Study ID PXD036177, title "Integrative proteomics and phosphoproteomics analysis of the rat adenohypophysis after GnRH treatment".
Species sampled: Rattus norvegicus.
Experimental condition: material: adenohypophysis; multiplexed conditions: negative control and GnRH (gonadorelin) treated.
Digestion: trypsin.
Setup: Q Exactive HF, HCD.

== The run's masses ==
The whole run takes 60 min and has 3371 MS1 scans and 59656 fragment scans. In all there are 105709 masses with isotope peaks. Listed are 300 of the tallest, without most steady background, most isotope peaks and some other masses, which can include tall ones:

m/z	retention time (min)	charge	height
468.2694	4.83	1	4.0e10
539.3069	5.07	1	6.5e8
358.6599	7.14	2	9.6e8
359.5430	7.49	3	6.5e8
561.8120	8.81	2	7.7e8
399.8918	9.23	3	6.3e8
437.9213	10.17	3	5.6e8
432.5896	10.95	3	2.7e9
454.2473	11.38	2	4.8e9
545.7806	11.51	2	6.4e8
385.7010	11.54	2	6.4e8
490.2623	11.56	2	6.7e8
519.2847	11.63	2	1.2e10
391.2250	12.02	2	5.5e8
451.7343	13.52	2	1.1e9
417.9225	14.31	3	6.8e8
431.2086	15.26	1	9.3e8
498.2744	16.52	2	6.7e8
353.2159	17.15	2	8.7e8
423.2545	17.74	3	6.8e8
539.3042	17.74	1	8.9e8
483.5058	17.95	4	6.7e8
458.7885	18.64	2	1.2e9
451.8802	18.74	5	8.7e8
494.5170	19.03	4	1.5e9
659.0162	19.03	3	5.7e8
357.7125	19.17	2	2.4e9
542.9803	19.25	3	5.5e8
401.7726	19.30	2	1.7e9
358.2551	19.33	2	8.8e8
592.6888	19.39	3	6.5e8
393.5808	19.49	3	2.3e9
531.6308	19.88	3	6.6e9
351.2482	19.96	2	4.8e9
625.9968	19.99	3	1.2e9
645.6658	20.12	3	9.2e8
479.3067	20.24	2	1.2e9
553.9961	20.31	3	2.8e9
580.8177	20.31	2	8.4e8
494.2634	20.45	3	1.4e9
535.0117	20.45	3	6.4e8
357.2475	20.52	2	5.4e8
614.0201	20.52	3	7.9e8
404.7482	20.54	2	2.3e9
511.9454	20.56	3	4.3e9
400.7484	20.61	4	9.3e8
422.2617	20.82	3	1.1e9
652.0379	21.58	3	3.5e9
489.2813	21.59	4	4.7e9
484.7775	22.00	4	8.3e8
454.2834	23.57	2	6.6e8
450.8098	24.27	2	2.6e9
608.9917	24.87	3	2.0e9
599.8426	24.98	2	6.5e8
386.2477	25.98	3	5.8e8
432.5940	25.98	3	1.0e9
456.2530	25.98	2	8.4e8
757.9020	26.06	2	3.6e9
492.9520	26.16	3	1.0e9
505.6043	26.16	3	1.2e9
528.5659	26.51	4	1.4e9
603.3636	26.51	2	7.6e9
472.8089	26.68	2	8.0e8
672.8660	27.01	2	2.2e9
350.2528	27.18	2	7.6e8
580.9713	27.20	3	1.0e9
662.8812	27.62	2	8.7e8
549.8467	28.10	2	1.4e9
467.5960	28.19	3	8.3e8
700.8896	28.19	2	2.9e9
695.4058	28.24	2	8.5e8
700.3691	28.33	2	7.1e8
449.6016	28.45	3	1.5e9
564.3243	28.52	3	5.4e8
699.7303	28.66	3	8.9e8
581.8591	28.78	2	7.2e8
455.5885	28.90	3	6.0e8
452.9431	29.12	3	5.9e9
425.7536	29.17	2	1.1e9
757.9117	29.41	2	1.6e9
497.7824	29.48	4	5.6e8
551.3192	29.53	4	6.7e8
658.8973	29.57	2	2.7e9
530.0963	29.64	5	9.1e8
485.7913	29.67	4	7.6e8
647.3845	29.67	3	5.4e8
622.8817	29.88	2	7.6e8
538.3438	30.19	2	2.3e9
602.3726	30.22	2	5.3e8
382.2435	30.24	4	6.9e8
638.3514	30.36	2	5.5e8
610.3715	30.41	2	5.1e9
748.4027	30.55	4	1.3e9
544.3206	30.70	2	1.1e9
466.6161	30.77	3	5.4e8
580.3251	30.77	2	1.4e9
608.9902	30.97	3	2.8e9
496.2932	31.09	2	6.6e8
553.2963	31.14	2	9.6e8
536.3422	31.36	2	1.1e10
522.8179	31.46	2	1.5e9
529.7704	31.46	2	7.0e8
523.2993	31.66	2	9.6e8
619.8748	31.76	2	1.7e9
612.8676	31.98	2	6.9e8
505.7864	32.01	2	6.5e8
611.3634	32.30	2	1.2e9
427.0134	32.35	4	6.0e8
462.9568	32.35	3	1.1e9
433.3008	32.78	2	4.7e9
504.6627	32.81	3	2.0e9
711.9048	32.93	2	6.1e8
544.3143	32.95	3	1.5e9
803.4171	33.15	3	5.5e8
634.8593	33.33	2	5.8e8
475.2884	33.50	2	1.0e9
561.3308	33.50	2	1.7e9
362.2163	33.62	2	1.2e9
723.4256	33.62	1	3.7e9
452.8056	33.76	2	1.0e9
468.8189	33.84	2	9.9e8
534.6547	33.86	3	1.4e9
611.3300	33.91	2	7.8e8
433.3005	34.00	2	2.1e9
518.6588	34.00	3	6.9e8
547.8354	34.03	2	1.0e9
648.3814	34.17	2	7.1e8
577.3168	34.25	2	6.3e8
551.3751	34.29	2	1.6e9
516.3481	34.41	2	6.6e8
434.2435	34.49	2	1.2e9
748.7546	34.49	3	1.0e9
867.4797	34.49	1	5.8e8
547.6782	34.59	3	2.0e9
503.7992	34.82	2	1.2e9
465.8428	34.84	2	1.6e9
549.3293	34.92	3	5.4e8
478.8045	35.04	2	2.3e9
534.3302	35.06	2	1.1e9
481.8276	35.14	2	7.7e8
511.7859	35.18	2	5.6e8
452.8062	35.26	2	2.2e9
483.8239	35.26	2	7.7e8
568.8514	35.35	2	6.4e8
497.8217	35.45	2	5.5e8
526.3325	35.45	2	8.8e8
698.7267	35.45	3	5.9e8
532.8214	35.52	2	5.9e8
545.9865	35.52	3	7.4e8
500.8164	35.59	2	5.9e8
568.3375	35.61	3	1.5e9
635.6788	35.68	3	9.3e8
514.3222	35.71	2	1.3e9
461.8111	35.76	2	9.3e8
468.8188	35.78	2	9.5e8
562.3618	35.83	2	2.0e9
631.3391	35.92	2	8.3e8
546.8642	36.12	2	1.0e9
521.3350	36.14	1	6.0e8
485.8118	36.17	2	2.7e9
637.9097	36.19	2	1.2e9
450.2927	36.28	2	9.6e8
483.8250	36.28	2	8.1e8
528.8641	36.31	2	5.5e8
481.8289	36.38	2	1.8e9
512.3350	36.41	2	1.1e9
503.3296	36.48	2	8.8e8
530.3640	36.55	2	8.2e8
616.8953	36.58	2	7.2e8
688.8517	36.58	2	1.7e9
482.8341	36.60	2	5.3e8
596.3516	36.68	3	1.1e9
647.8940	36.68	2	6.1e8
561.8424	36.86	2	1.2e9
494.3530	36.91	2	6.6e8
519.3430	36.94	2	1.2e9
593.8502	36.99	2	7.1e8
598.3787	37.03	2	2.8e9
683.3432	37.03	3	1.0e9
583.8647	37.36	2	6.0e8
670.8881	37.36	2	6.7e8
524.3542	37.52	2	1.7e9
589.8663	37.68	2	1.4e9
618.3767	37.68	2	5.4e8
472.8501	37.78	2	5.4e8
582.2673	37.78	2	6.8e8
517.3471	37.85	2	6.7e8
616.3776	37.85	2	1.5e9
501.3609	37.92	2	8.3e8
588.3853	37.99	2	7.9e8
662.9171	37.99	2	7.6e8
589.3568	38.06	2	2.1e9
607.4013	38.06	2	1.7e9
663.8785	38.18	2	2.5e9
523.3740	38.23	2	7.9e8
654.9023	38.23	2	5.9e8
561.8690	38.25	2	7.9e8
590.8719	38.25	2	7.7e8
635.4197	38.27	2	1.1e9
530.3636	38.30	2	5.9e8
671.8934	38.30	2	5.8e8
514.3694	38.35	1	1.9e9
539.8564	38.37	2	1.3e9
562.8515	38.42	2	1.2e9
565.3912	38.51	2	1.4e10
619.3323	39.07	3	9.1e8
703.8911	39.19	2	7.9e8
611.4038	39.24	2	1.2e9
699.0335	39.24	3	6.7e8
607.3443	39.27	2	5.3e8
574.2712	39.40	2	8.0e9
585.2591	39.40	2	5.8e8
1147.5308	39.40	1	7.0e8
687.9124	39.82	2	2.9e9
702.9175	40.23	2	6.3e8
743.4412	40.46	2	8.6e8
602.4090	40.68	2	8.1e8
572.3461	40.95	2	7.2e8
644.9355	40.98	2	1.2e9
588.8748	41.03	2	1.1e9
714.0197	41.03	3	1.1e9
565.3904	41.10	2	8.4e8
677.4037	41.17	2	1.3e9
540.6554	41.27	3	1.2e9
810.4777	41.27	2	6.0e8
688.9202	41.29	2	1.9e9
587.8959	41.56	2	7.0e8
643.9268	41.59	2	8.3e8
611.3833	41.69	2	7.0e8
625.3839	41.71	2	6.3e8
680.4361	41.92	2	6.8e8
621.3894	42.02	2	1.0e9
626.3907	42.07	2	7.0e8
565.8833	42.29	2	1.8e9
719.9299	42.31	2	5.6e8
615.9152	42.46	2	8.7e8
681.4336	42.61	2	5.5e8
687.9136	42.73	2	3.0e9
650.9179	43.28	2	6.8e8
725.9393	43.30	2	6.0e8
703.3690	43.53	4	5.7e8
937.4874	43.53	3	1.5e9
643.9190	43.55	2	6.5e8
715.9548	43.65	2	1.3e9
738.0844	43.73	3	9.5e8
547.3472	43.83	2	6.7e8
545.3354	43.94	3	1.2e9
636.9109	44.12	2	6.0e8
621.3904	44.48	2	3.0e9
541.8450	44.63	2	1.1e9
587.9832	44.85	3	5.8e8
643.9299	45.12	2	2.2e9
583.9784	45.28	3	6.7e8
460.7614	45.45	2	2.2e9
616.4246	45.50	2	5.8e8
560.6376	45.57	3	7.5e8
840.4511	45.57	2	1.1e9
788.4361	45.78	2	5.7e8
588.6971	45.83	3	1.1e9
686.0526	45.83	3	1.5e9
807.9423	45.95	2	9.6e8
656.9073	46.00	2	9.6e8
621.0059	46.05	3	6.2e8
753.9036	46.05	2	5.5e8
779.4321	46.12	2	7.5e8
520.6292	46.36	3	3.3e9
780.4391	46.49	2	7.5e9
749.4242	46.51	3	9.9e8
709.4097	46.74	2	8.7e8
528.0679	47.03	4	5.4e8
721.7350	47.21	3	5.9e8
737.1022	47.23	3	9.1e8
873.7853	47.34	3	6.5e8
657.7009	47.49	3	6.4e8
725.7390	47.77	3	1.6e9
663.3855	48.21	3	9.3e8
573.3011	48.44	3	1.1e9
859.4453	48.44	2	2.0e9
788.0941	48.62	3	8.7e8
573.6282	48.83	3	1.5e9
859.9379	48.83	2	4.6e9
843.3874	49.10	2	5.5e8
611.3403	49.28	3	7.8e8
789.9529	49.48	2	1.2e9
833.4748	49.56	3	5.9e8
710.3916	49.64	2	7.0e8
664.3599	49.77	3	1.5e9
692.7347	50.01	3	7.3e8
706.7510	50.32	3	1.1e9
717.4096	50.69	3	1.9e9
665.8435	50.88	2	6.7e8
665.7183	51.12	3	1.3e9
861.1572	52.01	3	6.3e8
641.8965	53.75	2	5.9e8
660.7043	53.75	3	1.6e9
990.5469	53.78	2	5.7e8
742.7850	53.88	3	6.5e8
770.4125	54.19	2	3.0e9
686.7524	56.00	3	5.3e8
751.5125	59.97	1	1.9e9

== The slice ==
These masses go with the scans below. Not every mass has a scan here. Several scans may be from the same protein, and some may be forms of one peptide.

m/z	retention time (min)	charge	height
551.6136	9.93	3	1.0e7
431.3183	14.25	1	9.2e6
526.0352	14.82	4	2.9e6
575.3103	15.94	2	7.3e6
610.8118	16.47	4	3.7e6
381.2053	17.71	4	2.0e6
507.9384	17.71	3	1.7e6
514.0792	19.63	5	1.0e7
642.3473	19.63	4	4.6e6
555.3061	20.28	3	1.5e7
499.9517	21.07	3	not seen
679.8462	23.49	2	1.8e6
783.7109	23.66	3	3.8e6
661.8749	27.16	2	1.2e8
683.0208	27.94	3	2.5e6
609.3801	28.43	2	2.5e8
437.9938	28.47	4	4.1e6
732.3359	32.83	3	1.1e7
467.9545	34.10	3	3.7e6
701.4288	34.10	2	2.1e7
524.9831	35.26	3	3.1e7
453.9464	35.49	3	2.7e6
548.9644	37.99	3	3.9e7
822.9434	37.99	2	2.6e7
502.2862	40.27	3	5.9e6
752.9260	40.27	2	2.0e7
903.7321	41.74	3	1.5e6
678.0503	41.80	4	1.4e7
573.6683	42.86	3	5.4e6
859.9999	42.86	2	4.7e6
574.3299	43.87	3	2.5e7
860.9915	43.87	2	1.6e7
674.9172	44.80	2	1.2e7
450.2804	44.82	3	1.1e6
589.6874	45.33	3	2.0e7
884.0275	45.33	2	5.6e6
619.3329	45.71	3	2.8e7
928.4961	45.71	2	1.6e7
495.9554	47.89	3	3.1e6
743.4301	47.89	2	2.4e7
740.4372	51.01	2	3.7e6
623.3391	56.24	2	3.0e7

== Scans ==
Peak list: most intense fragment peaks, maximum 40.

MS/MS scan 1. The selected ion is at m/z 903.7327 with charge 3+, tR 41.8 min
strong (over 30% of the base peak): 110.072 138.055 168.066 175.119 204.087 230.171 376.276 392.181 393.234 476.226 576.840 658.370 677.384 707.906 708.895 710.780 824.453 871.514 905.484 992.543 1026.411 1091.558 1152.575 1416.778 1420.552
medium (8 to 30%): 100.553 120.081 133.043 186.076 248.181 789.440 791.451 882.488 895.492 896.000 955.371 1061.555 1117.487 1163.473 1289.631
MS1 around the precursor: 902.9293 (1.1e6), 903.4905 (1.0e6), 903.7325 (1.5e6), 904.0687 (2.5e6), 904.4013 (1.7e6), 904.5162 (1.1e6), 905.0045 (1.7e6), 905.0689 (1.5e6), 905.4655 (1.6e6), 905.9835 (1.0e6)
Peak labels: imm(H) 110.07 | b6+ 824.45 | y3+ 476.23 | y11+ 1420.55 | y1+ 175.12 | intact tag 230.17 | y11++ 710.78 | b5+ 677.38 | b9+ 1152.58 | y8+ 1026.41 | b8+ 992.54 | b10+ 1289.63 | y9+ 1163.47 | imm(F) 120.08 | b18++ 1117.49 | y7+ 955.37 | imm(C(cam)) 133.04
Ranking:
- (+229.16)-GFSGVFPAC(+57.02)HPC(+57.02)HAC(+57.02)FGDWDR 99%
Source protein: Laminin subunit beta-2 (Lamb2, P15800)

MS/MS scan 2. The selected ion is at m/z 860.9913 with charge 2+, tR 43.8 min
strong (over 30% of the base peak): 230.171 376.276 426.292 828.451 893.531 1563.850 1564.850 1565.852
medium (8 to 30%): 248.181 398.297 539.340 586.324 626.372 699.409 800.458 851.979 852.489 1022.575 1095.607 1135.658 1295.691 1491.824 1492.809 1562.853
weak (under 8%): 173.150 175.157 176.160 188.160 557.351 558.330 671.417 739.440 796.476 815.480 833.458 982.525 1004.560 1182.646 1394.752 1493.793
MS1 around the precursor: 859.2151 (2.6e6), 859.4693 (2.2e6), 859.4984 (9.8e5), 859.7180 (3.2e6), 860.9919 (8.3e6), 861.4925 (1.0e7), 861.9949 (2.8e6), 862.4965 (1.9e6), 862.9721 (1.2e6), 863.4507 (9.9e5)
Peak labels: y6+ 893.53 | intact tag 230.17 | b5+ 828.45 | y1+ 376.28 | b2+ 426.29 | b3+ 586.32 | b4+ 699.41 | y3+ 626.37 | y7+ 1022.58 | y9+ 1295.69 | y2+ 539.34 | a2+ 398.30 | a5+ 800.46 | parent-H2O++ 851.98 | y8+ 1135.66 | b8+ 1095.61 | a4+ 671.42 | b9+ 1182.65 | b7+ 982.53 | a3+ 558.33 | y7-H2O+ 1004.56 | y5+ 796.48 | y10+ 1394.75
Ranking:
- (+229.16)-PVC(+57.02)LEPGLSYK(+229.16) 99%
Source protein: Laminin subunit beta-2 (Lamb2, P15800)

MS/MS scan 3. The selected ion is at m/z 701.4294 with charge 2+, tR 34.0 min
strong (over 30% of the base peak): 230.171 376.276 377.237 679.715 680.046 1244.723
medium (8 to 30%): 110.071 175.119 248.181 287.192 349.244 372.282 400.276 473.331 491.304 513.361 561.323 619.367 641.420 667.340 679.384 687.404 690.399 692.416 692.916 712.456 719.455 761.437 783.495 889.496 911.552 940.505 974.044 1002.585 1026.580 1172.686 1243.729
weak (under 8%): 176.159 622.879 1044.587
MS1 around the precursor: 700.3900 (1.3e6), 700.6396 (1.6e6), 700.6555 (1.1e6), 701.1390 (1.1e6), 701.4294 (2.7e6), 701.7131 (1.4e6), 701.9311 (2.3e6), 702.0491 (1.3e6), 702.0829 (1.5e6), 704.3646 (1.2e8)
Peak labels: intact tag 230.17 | y1+ 376.28 | b8+ 1026.58 | b2+ 400.28 | b3+ 513.36 | b4+ 641.42 | y5+ 761.44 | parent-NH3++ 692.92 | y4+ 690.40 | y6+ 889.50 | b5+ 712.46 | y3+ 619.37 | y7+ 1002.59 | a2+ 372.28 | b6+ 783.50 | y2+ 491.30 | b1+ 287.19 | b7+ 911.55
Ranking:
- (+229.16)-GLLQAAQDK(+229.16) 99%
Source protein: Laminin subunit beta-2 (Lamb2, P15800)

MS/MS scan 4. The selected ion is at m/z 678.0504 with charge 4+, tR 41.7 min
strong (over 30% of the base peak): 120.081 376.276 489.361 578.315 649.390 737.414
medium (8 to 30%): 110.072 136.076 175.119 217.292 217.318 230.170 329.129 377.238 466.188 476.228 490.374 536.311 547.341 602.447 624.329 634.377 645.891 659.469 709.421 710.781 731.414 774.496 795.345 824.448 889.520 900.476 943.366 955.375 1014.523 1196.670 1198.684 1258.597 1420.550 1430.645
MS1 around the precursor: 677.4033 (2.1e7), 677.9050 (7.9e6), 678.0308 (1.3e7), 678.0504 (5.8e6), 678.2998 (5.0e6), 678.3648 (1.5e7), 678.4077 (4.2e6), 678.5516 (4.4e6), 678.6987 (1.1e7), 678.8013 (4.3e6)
Same neutral mass as scan 1, in a different charge state and at about the same time. The peaks in common include that scan's b6+, y1+, y3+, y7+, y11+ and y11++.
Peak labels: imm(F) 120.08 | b4+ 578.32 | intact tag 230.17 | y11+ 1420.55 | y15++ 943.37 | imm(H) 110.07 | b6+ 824.45 | internal-PAC(+57.02)H 466.19 | y1+ 175.12 | y3+ 476.23 | y7+ 955.38 | internal-PAC(+57.02) 329.13 | y6+ 795.35 | y11++ 710.78
Ranking:
- (+229.16)-GFSGVFPAC(+57.02)HPC(+57.02)HAC(+57.02)FGDWDR 90%
Source protein: Laminin subunit beta-2 (Lamb2, P15800)

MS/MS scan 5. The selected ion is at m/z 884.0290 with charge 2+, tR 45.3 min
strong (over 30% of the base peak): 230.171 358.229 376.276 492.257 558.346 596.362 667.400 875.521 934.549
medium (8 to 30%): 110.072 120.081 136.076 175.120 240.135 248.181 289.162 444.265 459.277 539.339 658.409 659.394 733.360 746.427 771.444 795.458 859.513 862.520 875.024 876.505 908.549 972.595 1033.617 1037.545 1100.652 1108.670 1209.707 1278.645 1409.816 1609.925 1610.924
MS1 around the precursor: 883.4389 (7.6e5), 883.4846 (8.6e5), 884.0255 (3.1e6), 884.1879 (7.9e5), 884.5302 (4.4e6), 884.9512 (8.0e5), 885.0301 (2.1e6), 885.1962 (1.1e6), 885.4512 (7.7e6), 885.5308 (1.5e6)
Peak labels: intact tag 230.17 | y1+ 376.28 | parent-NH3++ 875.52 | b1+ 358.23 | y3+ 596.36 | b3+ 558.35 | y4+ 667.40 | b2+ 459.28 | y5+ 795.46 | b6+ 859.51 | y9+ 1209.71 | b4+ 659.39 | b7+ 972.60 | parent-H2O++ 875.02 | y6+ 908.55 | b5+ 746.43 | y11+ 1409.82 | y2+ 539.34 | b8+ 1100.65 | imm(Y) 136.08
Ranking:
- (+229.16)-QTVTSLLQAGYK(+229.16) 99%
Source protein: Prothrombin (F2, P18292)

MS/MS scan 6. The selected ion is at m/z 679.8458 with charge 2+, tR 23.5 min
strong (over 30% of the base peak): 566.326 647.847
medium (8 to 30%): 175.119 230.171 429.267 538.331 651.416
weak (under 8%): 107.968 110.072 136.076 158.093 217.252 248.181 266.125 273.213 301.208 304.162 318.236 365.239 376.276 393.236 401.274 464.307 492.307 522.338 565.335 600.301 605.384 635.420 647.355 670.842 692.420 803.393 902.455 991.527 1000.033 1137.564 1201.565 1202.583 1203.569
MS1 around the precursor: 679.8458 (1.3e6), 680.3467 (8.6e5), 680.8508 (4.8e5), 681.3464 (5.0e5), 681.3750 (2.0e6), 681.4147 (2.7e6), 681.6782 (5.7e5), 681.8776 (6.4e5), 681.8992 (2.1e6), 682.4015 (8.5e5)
Peak labels: parent-CH4SO++ 647.85 | intact tag 230.17 | y1+ 175.12 | y2+ 304.16 | b1+ 393.24 | a1+ 365.24 | b2+ 492.31 | y8-CH4SO+ 902.46 | parent-H2O++ 670.84 | b7-CH4SO+ 991.53 | a2+ 464.31 | b3+ 605.38 | y1-NH3+ 158.09 | y7-CH4SO+ 803.39 | imm(Y) 136.08 | b4+ 692.42
Ranking:
- (+229.16)-YVLSM(+15.99)SEER 90%
Source protein: Probable ATP-dependent RNA helicase DDX41 (Ddx41, A6KAR2)

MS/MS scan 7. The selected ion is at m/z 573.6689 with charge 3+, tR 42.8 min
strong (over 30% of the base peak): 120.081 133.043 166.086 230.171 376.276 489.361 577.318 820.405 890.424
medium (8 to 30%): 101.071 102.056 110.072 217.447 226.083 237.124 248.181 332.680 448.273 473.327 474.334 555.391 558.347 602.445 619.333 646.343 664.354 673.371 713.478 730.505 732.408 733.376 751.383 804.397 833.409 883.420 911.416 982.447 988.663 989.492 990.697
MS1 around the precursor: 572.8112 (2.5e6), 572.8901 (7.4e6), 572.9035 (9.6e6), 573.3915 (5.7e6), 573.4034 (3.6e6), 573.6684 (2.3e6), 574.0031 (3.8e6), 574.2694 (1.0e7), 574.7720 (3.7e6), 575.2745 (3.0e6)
Peak labels: y1+ 376.28 | y2+ 489.36 | intact tag 230.17 | b6+ 890.42 | imm(C(cam)) 133.04 | y3+ 602.45 | b4+ 673.37 | y4+ 730.51 | imm(Q) 101.07 | b7+ 989.49 | y4-NH3+ 713.48 | b3+ 558.35 | b5+ 833.41
Ranking:
- (+229.16)-NTLDC(+57.02)GVQILK(+229.16) 99%
Source protein: Tricarboxylate transport protein, mitochondrial (Slc25a1, P32089)
Probable co-eluting peptide: (+229.16)-FAESSC(+57.02)AF, 2+, precursor 574.27. Ions: y1+ 166.09 | y2+ 237.12 | b2+ 448.27 | b3+ 577.32 | b4+ 664.35 | b5+ 751.38 | b6+ 911.42 | b7+ 982.45

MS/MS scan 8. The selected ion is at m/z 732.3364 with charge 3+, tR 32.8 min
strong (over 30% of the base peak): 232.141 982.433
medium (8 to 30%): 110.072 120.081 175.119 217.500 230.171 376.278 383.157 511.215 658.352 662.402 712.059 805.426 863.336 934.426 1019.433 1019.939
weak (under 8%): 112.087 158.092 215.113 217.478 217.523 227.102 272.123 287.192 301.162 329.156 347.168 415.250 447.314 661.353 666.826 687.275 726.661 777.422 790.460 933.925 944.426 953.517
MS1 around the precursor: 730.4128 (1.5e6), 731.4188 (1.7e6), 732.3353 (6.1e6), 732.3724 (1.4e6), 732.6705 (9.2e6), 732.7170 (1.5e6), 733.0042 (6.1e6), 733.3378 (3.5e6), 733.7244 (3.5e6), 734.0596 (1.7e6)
Peak labels: y2+ 232.14 | b14++ 982.43 | intact tag 230.17 | b5+ 805.43 | y1+ 175.12 | b4+ 658.35 | imm(F) 120.08 | a5+ 777.42 | parent-NH3+++ 726.66 | y3+ 347.17 | b2+ 415.25 | b9++ 666.83 | b1+ 287.19 | y11-NH3++ 687.28 | imm(R-NH3) 112.09 | y1-NH3+ 158.09 | y3-H2O+ 329.16 | y2-NH3+ 215.11
Ranking:
- (+229.16)-GQWGFPNC(+57.02)RPC(+57.02)VC(+57.02)N(+0.98)GR 99%
Source protein: Laminin subunit beta-2 (Lamb2, P15800)

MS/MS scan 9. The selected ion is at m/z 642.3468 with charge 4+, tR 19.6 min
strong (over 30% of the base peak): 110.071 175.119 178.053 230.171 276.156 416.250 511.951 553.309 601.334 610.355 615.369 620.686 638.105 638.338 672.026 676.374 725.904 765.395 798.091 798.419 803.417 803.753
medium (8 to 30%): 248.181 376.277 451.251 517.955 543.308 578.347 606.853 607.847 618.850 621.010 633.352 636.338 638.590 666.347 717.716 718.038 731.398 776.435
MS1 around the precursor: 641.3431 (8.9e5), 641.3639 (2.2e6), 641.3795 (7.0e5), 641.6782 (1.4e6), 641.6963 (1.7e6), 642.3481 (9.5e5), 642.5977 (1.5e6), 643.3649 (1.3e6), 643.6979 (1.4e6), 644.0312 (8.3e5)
Peak labels: intact tag 230.17 | y11+++ 601.33 | y1+ 175.12 | y13+++ 672.03 | b14+++ isotope 798.42 | b2+ 553.31 | b4+ 765.40 | b14+++ 798.09 | imm(H) 110.07 | b1+ 416.25 | y14+++ 717.72 | b12+++ 731.40 | b6++ 618.85
Ranking:
- (+229.16)-WHPDK(+229.16)NPENK(+229.16)EEAER 90%
Source protein: DnaJ homolog subfamily B member 6 (Dnajb6, Q6AYU3)

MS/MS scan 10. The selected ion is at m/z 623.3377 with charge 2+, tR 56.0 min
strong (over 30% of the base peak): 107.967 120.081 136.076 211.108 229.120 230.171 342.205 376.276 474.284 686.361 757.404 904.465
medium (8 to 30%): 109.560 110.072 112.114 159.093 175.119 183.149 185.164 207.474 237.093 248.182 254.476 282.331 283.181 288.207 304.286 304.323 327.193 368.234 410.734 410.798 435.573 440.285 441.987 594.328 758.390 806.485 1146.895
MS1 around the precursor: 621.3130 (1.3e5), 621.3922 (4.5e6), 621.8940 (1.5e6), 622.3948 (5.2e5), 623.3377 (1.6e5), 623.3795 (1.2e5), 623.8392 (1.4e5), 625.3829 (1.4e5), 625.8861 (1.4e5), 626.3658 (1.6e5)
Peak labels: y7+ 904.47 | imm(F) 120.08 | y5+ 686.36 | b2-H2O+ 211.11 | b3+ 342.21 | y6+ 757.40 | y3+ 474.28 | b2+ 229.12 | y1+ 175.12 | y2+ 288.21 | imm(W) 159.09
Ranking:
- (+42.01)-SVIFAPDWLR 95%
Source protein: RCG25192, isoform CRA_b (rCG_25192, A6I450)

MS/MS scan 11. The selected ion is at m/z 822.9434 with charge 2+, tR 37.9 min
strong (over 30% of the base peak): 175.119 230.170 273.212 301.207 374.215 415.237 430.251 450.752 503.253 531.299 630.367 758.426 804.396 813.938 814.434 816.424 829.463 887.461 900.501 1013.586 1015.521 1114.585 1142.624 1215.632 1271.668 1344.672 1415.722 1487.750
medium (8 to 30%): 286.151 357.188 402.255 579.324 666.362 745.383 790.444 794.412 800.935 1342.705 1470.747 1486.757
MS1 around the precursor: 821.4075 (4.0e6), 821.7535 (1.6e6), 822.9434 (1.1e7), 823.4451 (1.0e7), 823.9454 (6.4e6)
Peak labels: intact tag 230.17 | y1+ 175.12 | b2+ 430.25 | b7+ 900.50 | y3+ 374.22 | parent-NH3++ 814.43 | b5+ 758.43 | b4+ 630.37 | b1+ 301.21 | y11+ 1215.63 | y4+ 503.25 | b3+ 531.30 | y9+ 1015.52 | b6+ 829.46 | parent-H2O++ 813.94 | y12+ 1344.67 | b9+ 1142.62 | y8+ 887.46 | y10+ 1114.59 | b8+ 1013.59 | b10+ 1271.67 | y7+ 816.42 | a1+ 273.21 | y2-NH3+ 286.15 | y3-NH3+ 357.19 | y6+ 745.38 | a2+ 402.26 | b11+ 1342.71
Ranking:
- (+229.16)-AETVQAALEEAQR 99%
Source protein: Laminin subunit beta-2 (Lamb2, P15800)

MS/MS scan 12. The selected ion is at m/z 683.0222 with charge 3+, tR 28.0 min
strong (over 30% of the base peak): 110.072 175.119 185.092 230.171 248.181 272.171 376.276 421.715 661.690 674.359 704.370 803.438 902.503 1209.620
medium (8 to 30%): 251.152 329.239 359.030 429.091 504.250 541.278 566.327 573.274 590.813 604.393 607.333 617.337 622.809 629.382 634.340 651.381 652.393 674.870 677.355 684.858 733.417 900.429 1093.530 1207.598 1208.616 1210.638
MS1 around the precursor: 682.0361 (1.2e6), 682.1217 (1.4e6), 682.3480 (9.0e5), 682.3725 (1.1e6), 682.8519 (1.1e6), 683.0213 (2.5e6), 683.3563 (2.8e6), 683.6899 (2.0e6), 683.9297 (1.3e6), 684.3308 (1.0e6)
Peak labels: parent-CH4SO+++ 661.69 | intact tag 230.17 | b5++ 421.72 | y7+ 704.37 | y1+ 175.12 | y8+ 803.44 | y9+ 902.50 | y5+ 504.25 | b2++ 251.15 | y6+ 617.34 | b9++ 622.81 | b8++ 573.27
Ranking:
- (+229.16)-RDPEDM(+15.99)GVVVSLGTGNR 99%
Source protein: Double-stranded RNA-specific adenosine deaminase (Adar, P55266)

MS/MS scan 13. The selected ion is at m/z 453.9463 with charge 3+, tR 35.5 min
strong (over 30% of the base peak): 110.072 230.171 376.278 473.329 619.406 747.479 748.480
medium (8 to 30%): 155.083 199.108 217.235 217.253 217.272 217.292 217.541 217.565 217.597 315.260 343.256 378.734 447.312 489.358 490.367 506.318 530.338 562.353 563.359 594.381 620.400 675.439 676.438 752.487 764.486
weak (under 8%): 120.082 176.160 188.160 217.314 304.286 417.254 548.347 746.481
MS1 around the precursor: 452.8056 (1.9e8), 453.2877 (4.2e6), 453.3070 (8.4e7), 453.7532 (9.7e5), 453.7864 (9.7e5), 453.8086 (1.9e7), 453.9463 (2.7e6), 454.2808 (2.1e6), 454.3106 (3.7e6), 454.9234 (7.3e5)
Peak labels: intact tag 230.17 | imm(H) 110.07 | y2+ 473.33 | b3+ 619.41 | y1+ 376.28 | b2+ 506.32 | b4++ 378.73
Ranking:
- (+229.16)-YIIHMPK(+229.16) 98%
Source protein: Uncharacterized protein C19orf47 homolog (A0JPQ7)

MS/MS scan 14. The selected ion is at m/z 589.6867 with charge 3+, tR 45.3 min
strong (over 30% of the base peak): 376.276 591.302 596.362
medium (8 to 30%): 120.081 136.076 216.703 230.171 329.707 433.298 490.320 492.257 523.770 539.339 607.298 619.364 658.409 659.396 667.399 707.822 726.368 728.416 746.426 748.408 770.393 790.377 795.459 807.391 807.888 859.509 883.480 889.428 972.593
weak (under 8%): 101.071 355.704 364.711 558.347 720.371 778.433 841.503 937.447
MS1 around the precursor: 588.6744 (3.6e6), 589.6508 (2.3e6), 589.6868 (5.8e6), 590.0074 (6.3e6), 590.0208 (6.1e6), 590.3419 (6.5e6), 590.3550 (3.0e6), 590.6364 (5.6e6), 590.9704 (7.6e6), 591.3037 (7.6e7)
The same neutral mass as scan 5, at another charge and at about the same time. The peaks in common include scan 5's b5+, b6+, b7+, y1+, y2+, y3+, y4+ and y5+.
Peak labels: y3+ 596.36 | y1+ 376.28 | imm(Y) 136.08 | intact tag 230.17 | y4+ 667.40 | b6+ 859.51 | b5+ 746.43 | b5-H2O+ 728.42 | y2+ 539.34 | y5+ 795.46 | b4+ 659.40 | b7+ 972.59 | y5-NH3+ 778.43 | imm(Q) 101.07 | b6-H2O+ 841.50 | b3+ 558.35
Ranking:
- (+229.16)-QTVTSLLQAGYK(+229.16) 99%
Source protein: Prothrombin (F2, P18292)

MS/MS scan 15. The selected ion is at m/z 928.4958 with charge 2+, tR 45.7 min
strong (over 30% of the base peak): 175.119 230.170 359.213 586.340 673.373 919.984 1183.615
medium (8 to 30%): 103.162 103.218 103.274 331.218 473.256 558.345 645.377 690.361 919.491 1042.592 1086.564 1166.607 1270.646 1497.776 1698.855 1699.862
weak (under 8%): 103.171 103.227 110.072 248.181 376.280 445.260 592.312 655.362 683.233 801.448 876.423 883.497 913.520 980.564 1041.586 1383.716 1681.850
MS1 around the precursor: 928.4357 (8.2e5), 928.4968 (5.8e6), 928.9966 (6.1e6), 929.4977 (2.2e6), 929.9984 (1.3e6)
Peak labels: b4+ 673.37 | y10+ 1183.62 | b3+ 586.34 | y1+ 175.12 | parent-NH3++ 919.98 | intact tag 230.17 | b1+ 359.21 | b2+ 473.26 | y11+ 1270.65 | a3+ 558.35 | parent-H2O++ 919.49 | y5+ 690.36 | y13+ 1497.78 | y9+ 1086.56 | a4+ 645.38 | a1+ 331.22 | b4-H2O+ 655.36 | b7+ 980.56 | y7+ 876.42 | y10++ 592.31 | a2+ 445.26
Ranking:
- (+229.16)-ENLSPPLGEC(+57.02)LLER 99%
Source protein: Prothrombin (F2, P18292)

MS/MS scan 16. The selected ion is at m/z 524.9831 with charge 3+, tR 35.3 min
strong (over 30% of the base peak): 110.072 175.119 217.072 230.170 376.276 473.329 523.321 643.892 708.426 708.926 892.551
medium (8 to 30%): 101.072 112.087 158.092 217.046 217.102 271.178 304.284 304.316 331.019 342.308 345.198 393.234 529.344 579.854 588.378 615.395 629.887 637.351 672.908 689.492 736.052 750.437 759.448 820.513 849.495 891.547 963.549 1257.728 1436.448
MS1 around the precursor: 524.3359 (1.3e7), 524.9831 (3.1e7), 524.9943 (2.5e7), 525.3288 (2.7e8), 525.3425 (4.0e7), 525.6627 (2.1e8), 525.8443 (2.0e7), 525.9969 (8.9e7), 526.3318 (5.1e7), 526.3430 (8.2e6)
Peak labels: y2+ 473.33 | intact tag 230.17 | imm(H) 110.07 | y1+ 376.28 | b1+ 393.23 | b4+ 750.44 | b3+ 637.35 | b6+ 963.55
Ranking:
- (+229.16)-YPFIVNHPK(+229.16) 99%
Source protein: Double-stranded RNA-specific adenosine deaminase (Adar, P55266)

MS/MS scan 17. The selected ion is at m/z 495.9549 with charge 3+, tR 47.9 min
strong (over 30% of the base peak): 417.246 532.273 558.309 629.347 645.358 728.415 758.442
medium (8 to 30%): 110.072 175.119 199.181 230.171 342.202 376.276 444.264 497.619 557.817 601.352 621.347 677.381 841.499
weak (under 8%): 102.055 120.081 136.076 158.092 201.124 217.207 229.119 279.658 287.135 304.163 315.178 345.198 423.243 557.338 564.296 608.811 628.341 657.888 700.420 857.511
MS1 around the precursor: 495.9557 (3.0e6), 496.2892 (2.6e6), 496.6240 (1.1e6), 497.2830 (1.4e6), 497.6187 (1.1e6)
Peak labels: b4+ 629.35 | y6+ 758.44 | b3+ 558.31 | y5+ 645.36 | y4+ 532.27 | b5+ 728.42 | y3+ 417.25 | y1+ 175.12 | a4+ 601.35 | b2+ 444.26 | b6+ 841.50 | internal-LID 342.20 | intact tag 230.17 | b1+ 345.20 | a5+ 700.42 | internal-ID-CO 201.12 | internal-ID 229.12 | imm(E) 102.06 | y2-NH3+ 287.14 | y7+ 857.51 | y2+ 304.16 | y1-NH3+ 158.09
Ranking:
- (+229.16)-DVNAVLIDLER 99%
Source protein: Double-stranded RNA-specific adenosine deaminase (Adar, P55266)

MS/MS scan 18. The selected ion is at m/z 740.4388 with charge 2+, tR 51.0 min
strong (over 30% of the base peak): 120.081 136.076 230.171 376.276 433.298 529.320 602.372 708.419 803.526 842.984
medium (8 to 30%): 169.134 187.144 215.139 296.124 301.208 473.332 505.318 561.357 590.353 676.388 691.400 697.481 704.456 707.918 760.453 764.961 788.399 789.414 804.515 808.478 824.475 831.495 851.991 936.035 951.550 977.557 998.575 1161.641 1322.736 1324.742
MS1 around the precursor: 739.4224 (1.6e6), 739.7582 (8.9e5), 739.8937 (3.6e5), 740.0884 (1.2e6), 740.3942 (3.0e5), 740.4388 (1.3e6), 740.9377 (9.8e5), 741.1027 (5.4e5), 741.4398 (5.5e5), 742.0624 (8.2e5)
Peak labels: y1+ 376.28 | intact tag 230.17 | b3+ 529.32 | imm(F) 120.08 | y5+ 951.55 | y2+ 505.32 | b1+ 301.21 | y3+ 691.40 | b4+ 676.39
Ranking:
- (+229.16)-ALDFLWEK(+229.16) 99%
Source protein: alpha-1,2-Mannosidase (Edem3, A0A8I6AKY3)

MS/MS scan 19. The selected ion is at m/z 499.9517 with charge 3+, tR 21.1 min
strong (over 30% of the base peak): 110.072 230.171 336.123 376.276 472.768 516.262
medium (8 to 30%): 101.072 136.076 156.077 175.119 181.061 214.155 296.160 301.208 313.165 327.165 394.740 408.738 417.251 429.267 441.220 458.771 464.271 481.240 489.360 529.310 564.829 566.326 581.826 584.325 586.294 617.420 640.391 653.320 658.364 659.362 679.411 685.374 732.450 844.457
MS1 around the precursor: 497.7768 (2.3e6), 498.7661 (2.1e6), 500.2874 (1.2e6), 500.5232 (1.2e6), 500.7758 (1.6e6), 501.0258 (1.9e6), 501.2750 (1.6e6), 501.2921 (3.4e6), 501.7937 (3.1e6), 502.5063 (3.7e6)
Peak labels: imm(H) 110.07 | y1+ 376.28 | intact tag 230.17 | b3+ 516.26 | y2+ 489.36 | b4++ 327.17 | y4+ 732.45 | imm(Q) 101.07 | b6++ 441.22 | b4+ 653.32 | y3+ 617.42
Ranking:
- (+229.16)-GNDHLDQLK(+229.16) 99%
Source protein: Mitogen-activated protein kinase 12 (Mapk12, Q63538)

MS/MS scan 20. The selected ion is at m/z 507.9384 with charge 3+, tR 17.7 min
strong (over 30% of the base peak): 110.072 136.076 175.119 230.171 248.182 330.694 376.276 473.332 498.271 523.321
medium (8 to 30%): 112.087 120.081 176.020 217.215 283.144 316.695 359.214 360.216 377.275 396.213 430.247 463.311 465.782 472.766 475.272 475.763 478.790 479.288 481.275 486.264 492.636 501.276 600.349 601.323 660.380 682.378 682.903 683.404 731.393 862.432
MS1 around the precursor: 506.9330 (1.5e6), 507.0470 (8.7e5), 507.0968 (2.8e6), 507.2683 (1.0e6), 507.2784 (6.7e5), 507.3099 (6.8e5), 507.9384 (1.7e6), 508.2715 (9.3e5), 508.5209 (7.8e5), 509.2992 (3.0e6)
Peak labels: imm(H) 110.07 | intact tag 230.17 | y1+ 175.12 | b4++ 330.69 | b3+ 523.32 | y7+ 731.39 | y6+ 600.35 | y5+ 501.28 | b5++ 396.21 | b4+ 660.38 | y8+ 862.43 | y4+ 430.25 | imm(R-NH3) 112.09
Ranking:
- (+229.16)-HGVHMMVATPGR 99%
Source protein: Probable ATP-dependent RNA helicase DDX41 (Ddx41, A6KAR2)

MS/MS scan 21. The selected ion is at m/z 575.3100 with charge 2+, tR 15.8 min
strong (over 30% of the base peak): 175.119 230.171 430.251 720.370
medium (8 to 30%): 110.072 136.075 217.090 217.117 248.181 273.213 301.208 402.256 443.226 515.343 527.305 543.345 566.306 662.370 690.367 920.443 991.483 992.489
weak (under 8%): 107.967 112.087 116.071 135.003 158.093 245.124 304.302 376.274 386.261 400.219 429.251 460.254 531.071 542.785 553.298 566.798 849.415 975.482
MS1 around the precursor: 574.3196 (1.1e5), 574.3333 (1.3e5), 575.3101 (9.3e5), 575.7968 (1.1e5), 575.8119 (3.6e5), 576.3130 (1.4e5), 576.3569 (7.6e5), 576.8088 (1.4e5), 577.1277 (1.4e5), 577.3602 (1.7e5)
Peak labels: b2+ 430.25 | y1+ 175.12 | y6+ 720.37 | intact tag 230.17 | b4+ 690.37 | a2+ 402.26 | b1+ 301.21 | y4-NH3+ 443.23 | imm(Y) 136.08 | b3+ 527.31 | a1+ 273.21 | a4+ 662.37 | parent-H2O++ 566.31 | y1-NH3+ 158.09 | y2-NH3+ 245.12 | imm(R-NH3) 112.09 | parent-NH3++ 566.80 | y7+ 849.42 | y4+ 460.25
Ranking:
- (+229.16)-AEPYPTSR 99%
Source protein: COUP transcription factor 2 (Nr2f2, O09018)

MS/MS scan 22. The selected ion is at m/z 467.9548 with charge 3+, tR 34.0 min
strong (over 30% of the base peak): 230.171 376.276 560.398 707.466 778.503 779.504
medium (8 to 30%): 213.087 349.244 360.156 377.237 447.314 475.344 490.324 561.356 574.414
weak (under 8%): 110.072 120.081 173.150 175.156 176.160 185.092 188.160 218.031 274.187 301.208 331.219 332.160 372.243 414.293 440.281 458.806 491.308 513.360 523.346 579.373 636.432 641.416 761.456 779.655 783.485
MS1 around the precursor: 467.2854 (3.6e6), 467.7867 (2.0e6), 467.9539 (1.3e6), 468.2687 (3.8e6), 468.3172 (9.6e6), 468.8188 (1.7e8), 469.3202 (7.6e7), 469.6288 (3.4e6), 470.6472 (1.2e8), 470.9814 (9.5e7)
The same neutral mass as scan 3, in a different charge state and at about the same time. Recurring here: scan 3's b3+, b4+, b6+, y1+ and y2+.
Peak labels: intact tag 230.17 | y1+ 376.28 | b6+ 783.49 | y2+ 491.31 | b4+ 641.42 | b3+ 513.36
Ranking:
- (+229.16)-GLLQAAQDK(+229.16) 90%
Source protein: Laminin subunit beta-2 (Lamb2, P15800)

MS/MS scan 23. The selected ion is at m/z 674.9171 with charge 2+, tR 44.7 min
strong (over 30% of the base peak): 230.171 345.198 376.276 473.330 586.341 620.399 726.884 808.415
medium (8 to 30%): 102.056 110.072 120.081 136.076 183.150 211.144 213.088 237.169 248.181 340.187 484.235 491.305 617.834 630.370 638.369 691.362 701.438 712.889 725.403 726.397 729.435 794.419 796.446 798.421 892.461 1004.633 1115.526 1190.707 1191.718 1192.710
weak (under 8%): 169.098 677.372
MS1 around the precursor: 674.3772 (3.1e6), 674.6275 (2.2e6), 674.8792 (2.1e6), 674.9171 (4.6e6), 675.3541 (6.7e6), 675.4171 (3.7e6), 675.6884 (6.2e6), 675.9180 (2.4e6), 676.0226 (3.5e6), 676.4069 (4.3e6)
Peak labels: y1+ 376.28 | intact tag 230.17 | b1+ 345.20 | y3+ 620.40 | imm(F) 120.08 | y7+ 1004.63 | b5+ 729.44 | b4+ 630.37 | a5+ 701.44
Ranking:
- (+229.16)-N(+0.98)AITVPFK(+229.16) 95%
Source protein: Transcriptional regulator protein Pur-beta (Purb, Q68A21)

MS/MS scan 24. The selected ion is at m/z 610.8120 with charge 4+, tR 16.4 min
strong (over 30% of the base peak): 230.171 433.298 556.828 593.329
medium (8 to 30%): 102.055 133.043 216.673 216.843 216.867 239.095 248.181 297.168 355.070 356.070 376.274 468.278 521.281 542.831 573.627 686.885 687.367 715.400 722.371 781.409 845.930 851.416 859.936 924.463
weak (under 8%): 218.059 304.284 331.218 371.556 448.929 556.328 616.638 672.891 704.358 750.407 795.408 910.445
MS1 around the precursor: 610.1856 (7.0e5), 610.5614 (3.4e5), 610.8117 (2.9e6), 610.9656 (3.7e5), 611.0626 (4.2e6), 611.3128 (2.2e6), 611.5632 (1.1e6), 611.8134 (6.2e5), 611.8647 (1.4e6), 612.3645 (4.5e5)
Peak labels: y2+ 433.30 | y3+ 593.33 | b6++ 556.83 | intact tag 230.17 | y4+ 722.37 | imm(C(cam)) 133.04 | y1+ 376.27 | b9++ 715.40 | b11++ 859.94 | b11+++ 573.63 | b12++ 924.46 | b2+ 468.28 | imm(E) 102.06 | b8++ 686.89 | y3++ 297.17 | y5+ 851.42 | b6+++ 371.56 | b10++ 795.41 | b12+++ 616.64 | y4-H2O+ 704.36 | internal-GC(+57.02) 218.06 | b1+ 331.22
Ranking:
- (+229.16)-THTGEK(+229.16)PYGC(+57.02)EEC(+57.02)GK(+229.16) 99%
Source protein: RCG60087 (rCG_60087, A6HS13)

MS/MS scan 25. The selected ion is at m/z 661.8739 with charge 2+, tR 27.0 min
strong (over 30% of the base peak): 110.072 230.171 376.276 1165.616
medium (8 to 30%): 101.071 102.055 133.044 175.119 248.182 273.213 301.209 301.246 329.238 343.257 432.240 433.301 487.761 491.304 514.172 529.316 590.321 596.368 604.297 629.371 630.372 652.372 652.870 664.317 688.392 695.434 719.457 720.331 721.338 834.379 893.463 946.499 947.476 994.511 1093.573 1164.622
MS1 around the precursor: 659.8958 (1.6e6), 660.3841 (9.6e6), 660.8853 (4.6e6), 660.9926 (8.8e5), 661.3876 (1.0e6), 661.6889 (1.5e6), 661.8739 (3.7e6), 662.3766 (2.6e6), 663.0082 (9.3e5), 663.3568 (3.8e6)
Peak labels: intact tag 230.17 | y1+ 376.28 | parent-H2O++ 652.87 | y7+ 994.51 | b1+ 329.24 | imm(E) 102.06 | b4+ 630.37 | y2+ 433.30 | b7+ 947.48 | a1+ 301.25 | y6+ 893.46
Ranking:
- (+229.16)-VTAEMEGK(+229.16) 90%
Source protein: Uncharacterized protein C19orf47 homolog (A0JPQ7)

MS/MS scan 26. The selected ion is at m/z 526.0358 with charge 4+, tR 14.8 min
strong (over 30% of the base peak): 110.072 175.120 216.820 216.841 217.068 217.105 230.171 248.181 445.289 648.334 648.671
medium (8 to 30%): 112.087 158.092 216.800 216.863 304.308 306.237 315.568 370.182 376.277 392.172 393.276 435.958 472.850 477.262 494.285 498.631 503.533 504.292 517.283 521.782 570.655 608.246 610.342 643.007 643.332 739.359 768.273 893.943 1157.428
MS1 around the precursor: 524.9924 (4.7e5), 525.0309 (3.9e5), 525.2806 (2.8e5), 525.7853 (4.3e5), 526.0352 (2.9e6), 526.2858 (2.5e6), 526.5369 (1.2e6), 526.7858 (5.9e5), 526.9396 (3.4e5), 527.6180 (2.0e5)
Peak labels: intact tag 230.17 | y1+ 175.12 | b5+++ 445.29 | y6+ 768.27 | y3+ 392.17 | b2+++ 315.57 | y5+ 608.25 | y9+ 1157.43 | y1-NH3+ 158.09 | imm(R-NH3) 112.09 | b8+++ 570.66 | b6+++ 498.63 | parent-NH3++++ 521.78 | b10+++ 643.01 | b2++ 472.85
Ranking:
- (+229.16)-K(+229.16)K(+229.16)PYEC(+57.02)SEC(+57.02)GR 55%
Source protein: RCG60087 (rCG_60087, A6HS13), if the peptide is right

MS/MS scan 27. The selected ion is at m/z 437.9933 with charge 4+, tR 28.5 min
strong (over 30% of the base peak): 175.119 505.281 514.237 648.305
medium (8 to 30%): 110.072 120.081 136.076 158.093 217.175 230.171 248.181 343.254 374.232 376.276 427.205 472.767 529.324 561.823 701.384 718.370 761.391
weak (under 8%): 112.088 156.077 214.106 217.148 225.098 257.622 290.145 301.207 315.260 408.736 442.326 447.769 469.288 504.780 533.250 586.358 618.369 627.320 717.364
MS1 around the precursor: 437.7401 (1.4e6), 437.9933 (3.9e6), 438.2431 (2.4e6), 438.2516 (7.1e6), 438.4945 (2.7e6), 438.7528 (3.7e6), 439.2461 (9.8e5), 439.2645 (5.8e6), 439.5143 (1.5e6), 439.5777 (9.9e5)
Peak labels: b4++ 505.28 | y1+ 175.12 | y4+ 514.24 | imm(H) 110.07 | b5++ 561.82 | intact tag 230.17 | b2++ 374.23 | y3+ 427.21 | imm(F) 120.08 | y1-NH3+ 158.09 | y4++ 257.62 | y5+ 627.32 | y2+ 290.15 | y3++ 214.11 | imm(R-NH3) 112.09 | internal-SH 225.10 | b6++ 618.37 | b3++ 447.77
Ranking:
- (+229.16)-K(+229.16)C(+57.02)FDLISHDR 99%
Source protein: ArfGAP with SH3 domain, ankyrin repeat and PH domain 2 (Asap2, A0A8I6GLF1)

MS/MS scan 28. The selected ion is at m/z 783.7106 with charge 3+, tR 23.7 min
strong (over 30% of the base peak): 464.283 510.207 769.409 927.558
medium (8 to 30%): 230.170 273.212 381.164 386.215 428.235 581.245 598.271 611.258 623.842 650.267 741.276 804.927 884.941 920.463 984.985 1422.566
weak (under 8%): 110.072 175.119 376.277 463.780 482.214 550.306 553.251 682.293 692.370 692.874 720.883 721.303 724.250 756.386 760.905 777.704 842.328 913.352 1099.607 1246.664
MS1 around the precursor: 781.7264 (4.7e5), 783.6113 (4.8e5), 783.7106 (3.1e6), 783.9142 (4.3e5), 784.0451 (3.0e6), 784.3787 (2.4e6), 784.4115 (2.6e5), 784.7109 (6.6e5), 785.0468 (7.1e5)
Peak labels: y7++ 464.28 | y13++ 769.41 | b2+ 510.21 | y7+ 927.56 | b3+ 581.25 | y14++ 804.93 | b1+ 381.16 | y4+ 386.22 | internal-PGHFGD 611.26 | y15++ 884.94 | b4+ 741.28 | intact tag 230.17 | y16++ 920.46 | b11+ 1422.57 | y17++ 984.99 | y10++ 623.84 | y9++ 550.31 | y11++ isotope 692.87 | y11++ 692.37 | imm(H) 110.07 | y12++ 720.88 | y9+ 1099.61 | parent-H2O+++ 777.70 | a3+ 553.25 | y1+ 175.12 | a2+ 482.21
Ranking:
- (+229.16)-C(+47.98)EAC(+57.02)APGHFGDPSK(+229.16)PGGR 90%
Source protein: Laminin subunit beta-2 (Lamb2, P15800)

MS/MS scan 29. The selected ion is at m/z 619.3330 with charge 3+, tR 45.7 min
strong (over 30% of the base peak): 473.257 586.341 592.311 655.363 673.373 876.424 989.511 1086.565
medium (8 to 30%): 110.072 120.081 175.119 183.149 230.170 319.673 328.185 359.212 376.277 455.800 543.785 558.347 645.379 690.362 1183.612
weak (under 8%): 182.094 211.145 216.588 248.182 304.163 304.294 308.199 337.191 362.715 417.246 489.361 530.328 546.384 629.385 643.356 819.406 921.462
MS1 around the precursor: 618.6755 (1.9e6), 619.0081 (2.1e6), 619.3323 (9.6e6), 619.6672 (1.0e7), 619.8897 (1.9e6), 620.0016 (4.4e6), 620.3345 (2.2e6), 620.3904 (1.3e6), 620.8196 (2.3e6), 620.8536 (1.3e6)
The same neutral mass as scan 15, in a different charge state and at about the same time. Recurring here: scan 15's b3+, b4+, y1+, y5+, y7+, y9+, y10+ and y10++.
Peak labels: b4+ 673.37 | y9+ 1086.57 | y10++ 592.31 | y7+ 876.42 | b3+ 586.34 | b4-H2O+ 655.36 | b2+ 473.26 | y8+ 989.51 | y1+ 175.12 | a3+ 558.35 | a4+ 645.38 | internal-PL-CO 183.15 | y5+ 690.36 | y9++ 543.79 | intact tag 230.17 | y10+ 1183.61 | b1+ 359.21 | internal-PPL 308.20 | internal-PL 211.15 | y3+ 417.25 | y6+ 819.41 | y4+ 530.33 | y2+ 304.16
Ranking:
- (+229.16)-ENLSPPLGEC(+57.02)LLER 99%
Source protein: Prothrombin (F2, P18292)

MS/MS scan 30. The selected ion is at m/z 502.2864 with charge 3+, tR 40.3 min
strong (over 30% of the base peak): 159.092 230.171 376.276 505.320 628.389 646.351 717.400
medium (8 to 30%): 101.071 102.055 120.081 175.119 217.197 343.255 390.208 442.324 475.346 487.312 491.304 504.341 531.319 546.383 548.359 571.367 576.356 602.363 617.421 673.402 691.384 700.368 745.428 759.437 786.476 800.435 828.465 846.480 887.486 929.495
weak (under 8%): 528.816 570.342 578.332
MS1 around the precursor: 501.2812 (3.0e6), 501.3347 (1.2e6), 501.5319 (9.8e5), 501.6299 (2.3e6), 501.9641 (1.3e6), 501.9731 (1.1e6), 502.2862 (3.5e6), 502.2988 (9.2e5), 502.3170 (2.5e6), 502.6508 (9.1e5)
Peak labels: y1+ 376.28 | imm(W) 159.09 | y2+ 505.32 | intact tag 230.17 | b4+ 628.39 | y3+ 576.36 | b3+ 571.37 | imm(E) 102.06 | b1+ 343.26 | b2+ 442.32 | y4+ 691.38 | b6+ 929.50 | y2-H2O+ 487.31
Ranking:
- (+229.16)-IVEGWDAEK(+229.16) 99%
Source protein: Prothrombin (F2, P18292)
Probable co-eluting peptide: (+229.16)-AVTSEIAVLQSR, 3+, precursor 501.63. Ions: y1+ 175.12 | y3+ 390.21 | y5+ 602.36 | y6+ 673.40 | b5+ 717.40

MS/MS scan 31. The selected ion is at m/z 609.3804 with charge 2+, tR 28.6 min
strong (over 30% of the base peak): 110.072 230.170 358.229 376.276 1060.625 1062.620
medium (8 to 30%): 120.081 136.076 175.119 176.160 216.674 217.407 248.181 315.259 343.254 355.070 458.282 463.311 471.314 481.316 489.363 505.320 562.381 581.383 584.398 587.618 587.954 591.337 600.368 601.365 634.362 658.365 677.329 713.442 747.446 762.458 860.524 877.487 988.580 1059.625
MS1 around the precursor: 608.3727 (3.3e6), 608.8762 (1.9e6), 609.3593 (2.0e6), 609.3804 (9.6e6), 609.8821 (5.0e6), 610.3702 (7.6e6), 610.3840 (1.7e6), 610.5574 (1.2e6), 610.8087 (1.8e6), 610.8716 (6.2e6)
Peak labels: intact tag 230.17 | y1+ 376.28 | b3+ 471.31 | b1+ 343.25 | y2+ 505.32 | y4+ 747.45 | y3+ 634.36 | b5+ 713.44 | b4+ 584.40 | a1+ 315.26
Ranking:
- (+229.16)-IAGLEEK(+229.16) 98%
Source protein: Rho GTPase activating protein 31 (Arhgap31, D4A987)

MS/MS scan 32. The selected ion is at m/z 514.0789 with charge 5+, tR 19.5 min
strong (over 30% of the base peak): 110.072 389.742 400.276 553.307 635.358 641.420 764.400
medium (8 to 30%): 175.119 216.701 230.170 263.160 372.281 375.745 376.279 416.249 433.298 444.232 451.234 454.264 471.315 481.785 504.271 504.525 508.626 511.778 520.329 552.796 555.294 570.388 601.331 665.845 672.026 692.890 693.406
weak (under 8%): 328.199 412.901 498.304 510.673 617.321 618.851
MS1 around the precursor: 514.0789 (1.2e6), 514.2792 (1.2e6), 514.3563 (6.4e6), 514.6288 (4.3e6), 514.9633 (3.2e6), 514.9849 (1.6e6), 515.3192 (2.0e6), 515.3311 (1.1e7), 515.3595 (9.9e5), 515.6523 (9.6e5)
Same neutral mass as scan 9, in a different charge state and at about the same time. The peaks in common include that scan's b1+, b2+, b6++, y1+, y11+++ and y13+++.
Peak labels: imm(H) 110.07 | b2+ 553.31 | intact tag 230.17 | y1+ 175.12 | y9++ 665.85 | y13+++ 672.03 | y7++ 552.80 | y11+++ 601.33 | y9+++ 444.23 | b1+ 416.25 | b6+++ 412.90 | parent-NH3^5 510.67 | y8++ 617.32 | b6++ 618.85
Ranking:
- (+229.16)-WHPDK(+229.16)NPENK(+229.16)EEAER 99%
Source protein: DnaJ homolog subfamily B member 6 (Dnajb6, Q6AYU3)
Probable co-eluting peptide: (+229.16)-IQVAHEDSGK(+229.16), 3+, precursor 514.63. Ions: y1+ 376.28 | y2+ 433.30 | b2+ 471.32 | y3+ 520.33 | y4+ 635.36 | b4+ 641.42 | y5+ 764.40

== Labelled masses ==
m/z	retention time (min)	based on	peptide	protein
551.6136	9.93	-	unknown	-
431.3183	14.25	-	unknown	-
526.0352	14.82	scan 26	(+229.16)-K(+229.16)K(+229.16)PYEC(+57.02)SEC(+57.02)GR (uncertain)	RCG60087 (A6HS13), if the peptide is right
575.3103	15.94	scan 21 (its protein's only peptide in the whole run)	(+229.16)-AEPYPTSR	Nr2f2 (rests on one peptide)
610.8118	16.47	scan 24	(+229.16)-THTGEK(+229.16)PYGC(+57.02)EEC(+57.02)GK(+229.16)	RCG60087 (A6HS13)
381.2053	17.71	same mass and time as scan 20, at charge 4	(+229.16)-HGVHMMVATPGR	Ddx41
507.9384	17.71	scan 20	(+229.16)-HGVHMMVATPGR	Ddx41
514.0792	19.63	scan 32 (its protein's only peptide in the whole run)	(+229.16)-WHPDK(+229.16)NPENK(+229.16)EEAER	Dnajb6 (rests on one peptide)
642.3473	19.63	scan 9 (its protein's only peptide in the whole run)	(+229.16)-WHPDK(+229.16)NPENK(+229.16)EEAER	Dnajb6 (rests on one peptide)
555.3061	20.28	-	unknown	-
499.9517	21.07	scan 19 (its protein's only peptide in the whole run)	(+229.16)-GNDHLDQLK(+229.16)	Mapk12 (rests on one peptide)
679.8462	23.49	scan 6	(+229.16)-YVLSM(+15.99)SEER	Ddx41
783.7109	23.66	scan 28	(+229.16)-C(+47.98)EAC(+57.02)APGHFGDPSK(+229.16)PGGR	Lamb2
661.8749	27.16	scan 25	(+229.16)-VTAEMEGK(+229.16)	Uncharacterized protein C19orf47 homolog (A0JPQ7)
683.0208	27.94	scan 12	(+229.16)-RDPEDM(+15.99)GVVVSLGTGNR	Adar
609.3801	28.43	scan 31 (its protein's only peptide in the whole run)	(+229.16)-IAGLEEK(+229.16)	Arhgap31 (rests on one peptide)
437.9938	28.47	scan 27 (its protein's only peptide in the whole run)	(+229.16)-K(+229.16)C(+57.02)FDLISHDR	Asap2 (rests on one peptide)
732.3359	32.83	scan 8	(+229.16)-GQWGFPNC(+57.02)RPC(+57.02)VC(+57.02)N(+0.98)GR	Lamb2
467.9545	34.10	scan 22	(+229.16)-GLLQAAQDK(+229.16)	Lamb2
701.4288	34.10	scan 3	(+229.16)-GLLQAAQDK(+229.16)	Lamb2
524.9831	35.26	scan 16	(+229.16)-YPFIVNHPK(+229.16)	Adar
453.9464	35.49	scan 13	(+229.16)-YIIHMPK(+229.16)	Uncharacterized protein C19orf47 homolog (A0JPQ7)
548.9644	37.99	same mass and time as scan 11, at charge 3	(+229.16)-AETVQAALEEAQR	Lamb2
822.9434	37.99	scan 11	(+229.16)-AETVQAALEEAQR	Lamb2
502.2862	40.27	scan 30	(+229.16)-IVEGWDAEK(+229.16)	F2
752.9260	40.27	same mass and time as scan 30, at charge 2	(+229.16)-IVEGWDAEK(+229.16)	F2
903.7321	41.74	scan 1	(+229.16)-GFSGVFPAC(+57.02)HPC(+57.02)HAC(+57.02)FGDWDR	Lamb2
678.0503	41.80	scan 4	(+229.16)-GFSGVFPAC(+57.02)HPC(+57.02)HAC(+57.02)FGDWDR	Lamb2
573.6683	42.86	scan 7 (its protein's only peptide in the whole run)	(+229.16)-NTLDC(+57.02)GVQILK(+229.16)	Slc25a1 (rests on one peptide)
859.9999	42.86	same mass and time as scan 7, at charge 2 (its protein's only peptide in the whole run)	(+229.16)-NTLDC(+57.02)GVQILK(+229.16)	Slc25a1 (rests on one peptide)
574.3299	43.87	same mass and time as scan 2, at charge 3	(+229.16)-PVC(+57.02)LEPGLSYK(+229.16)	Lamb2
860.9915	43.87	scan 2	(+229.16)-PVC(+57.02)LEPGLSYK(+229.16)	Lamb2
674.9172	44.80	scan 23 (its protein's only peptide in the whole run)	(+229.16)-N(+0.98)AITVPFK(+229.16)	Purb (rests on one peptide)
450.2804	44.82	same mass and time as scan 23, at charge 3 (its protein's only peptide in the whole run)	(+229.16)-N(+0.98)AITVPFK(+229.16)	Purb (rests on one peptide)
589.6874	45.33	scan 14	(+229.16)-QTVTSLLQAGYK(+229.16)	F2
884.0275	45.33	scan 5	(+229.16)-QTVTSLLQAGYK(+229.16)	F2
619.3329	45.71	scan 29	(+229.16)-ENLSPPLGEC(+57.02)LLER	F2
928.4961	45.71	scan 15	(+229.16)-ENLSPPLGEC(+57.02)LLER	F2
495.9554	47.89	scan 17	(+229.16)-DVNAVLIDLER	Adar
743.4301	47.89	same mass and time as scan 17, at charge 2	(+229.16)-DVNAVLIDLER	Adar
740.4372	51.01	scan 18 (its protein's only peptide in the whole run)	(+229.16)-ALDFLWEK(+229.16)	Edem3 (rests on one peptide)
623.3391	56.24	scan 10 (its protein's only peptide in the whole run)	(+42.01)-SVIFAPDWLR	RCG25192, isoform CRA_b (A6I450) (rests on one peptide)

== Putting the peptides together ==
- Scans 1, 2, 3, 4, 8, 11, 22 and 28: 6 peptides of Laminin subunit beta-2 (Lamb2, P15800). These scans cover residues 683-693, 870-885, 968-985, 1182-1202, 1607-1619 and 1743-1751 of its 1801 residues.
- Scans 5, 14, 15, 29 and 30: 3 peptides of Prothrombin (F2, P18292). These scans cover residues 206-219, 360-368 and 483-494 of its 617 residues.
- Scans 6 and 20: 2 peptides of Probable ATP-dependent RNA helicase DDX41 (Ddx41, A6KAR2). These scans cover residues 151-159 and 312-323 of its 622 residues.
- Scans 12, 16 and 17: 3 peptides of Double-stranded RNA-specific adenosine deaminase (Adar, P55266). These scans cover residues 279-289, 822-838 and 1043-1051 of its 1175 residues.
- Scans 13 and 25: 2 peptides of Uncharacterized protein C19orf47 homolog (A0JPQ7). These scans cover residues 192-206 of its 397 residues.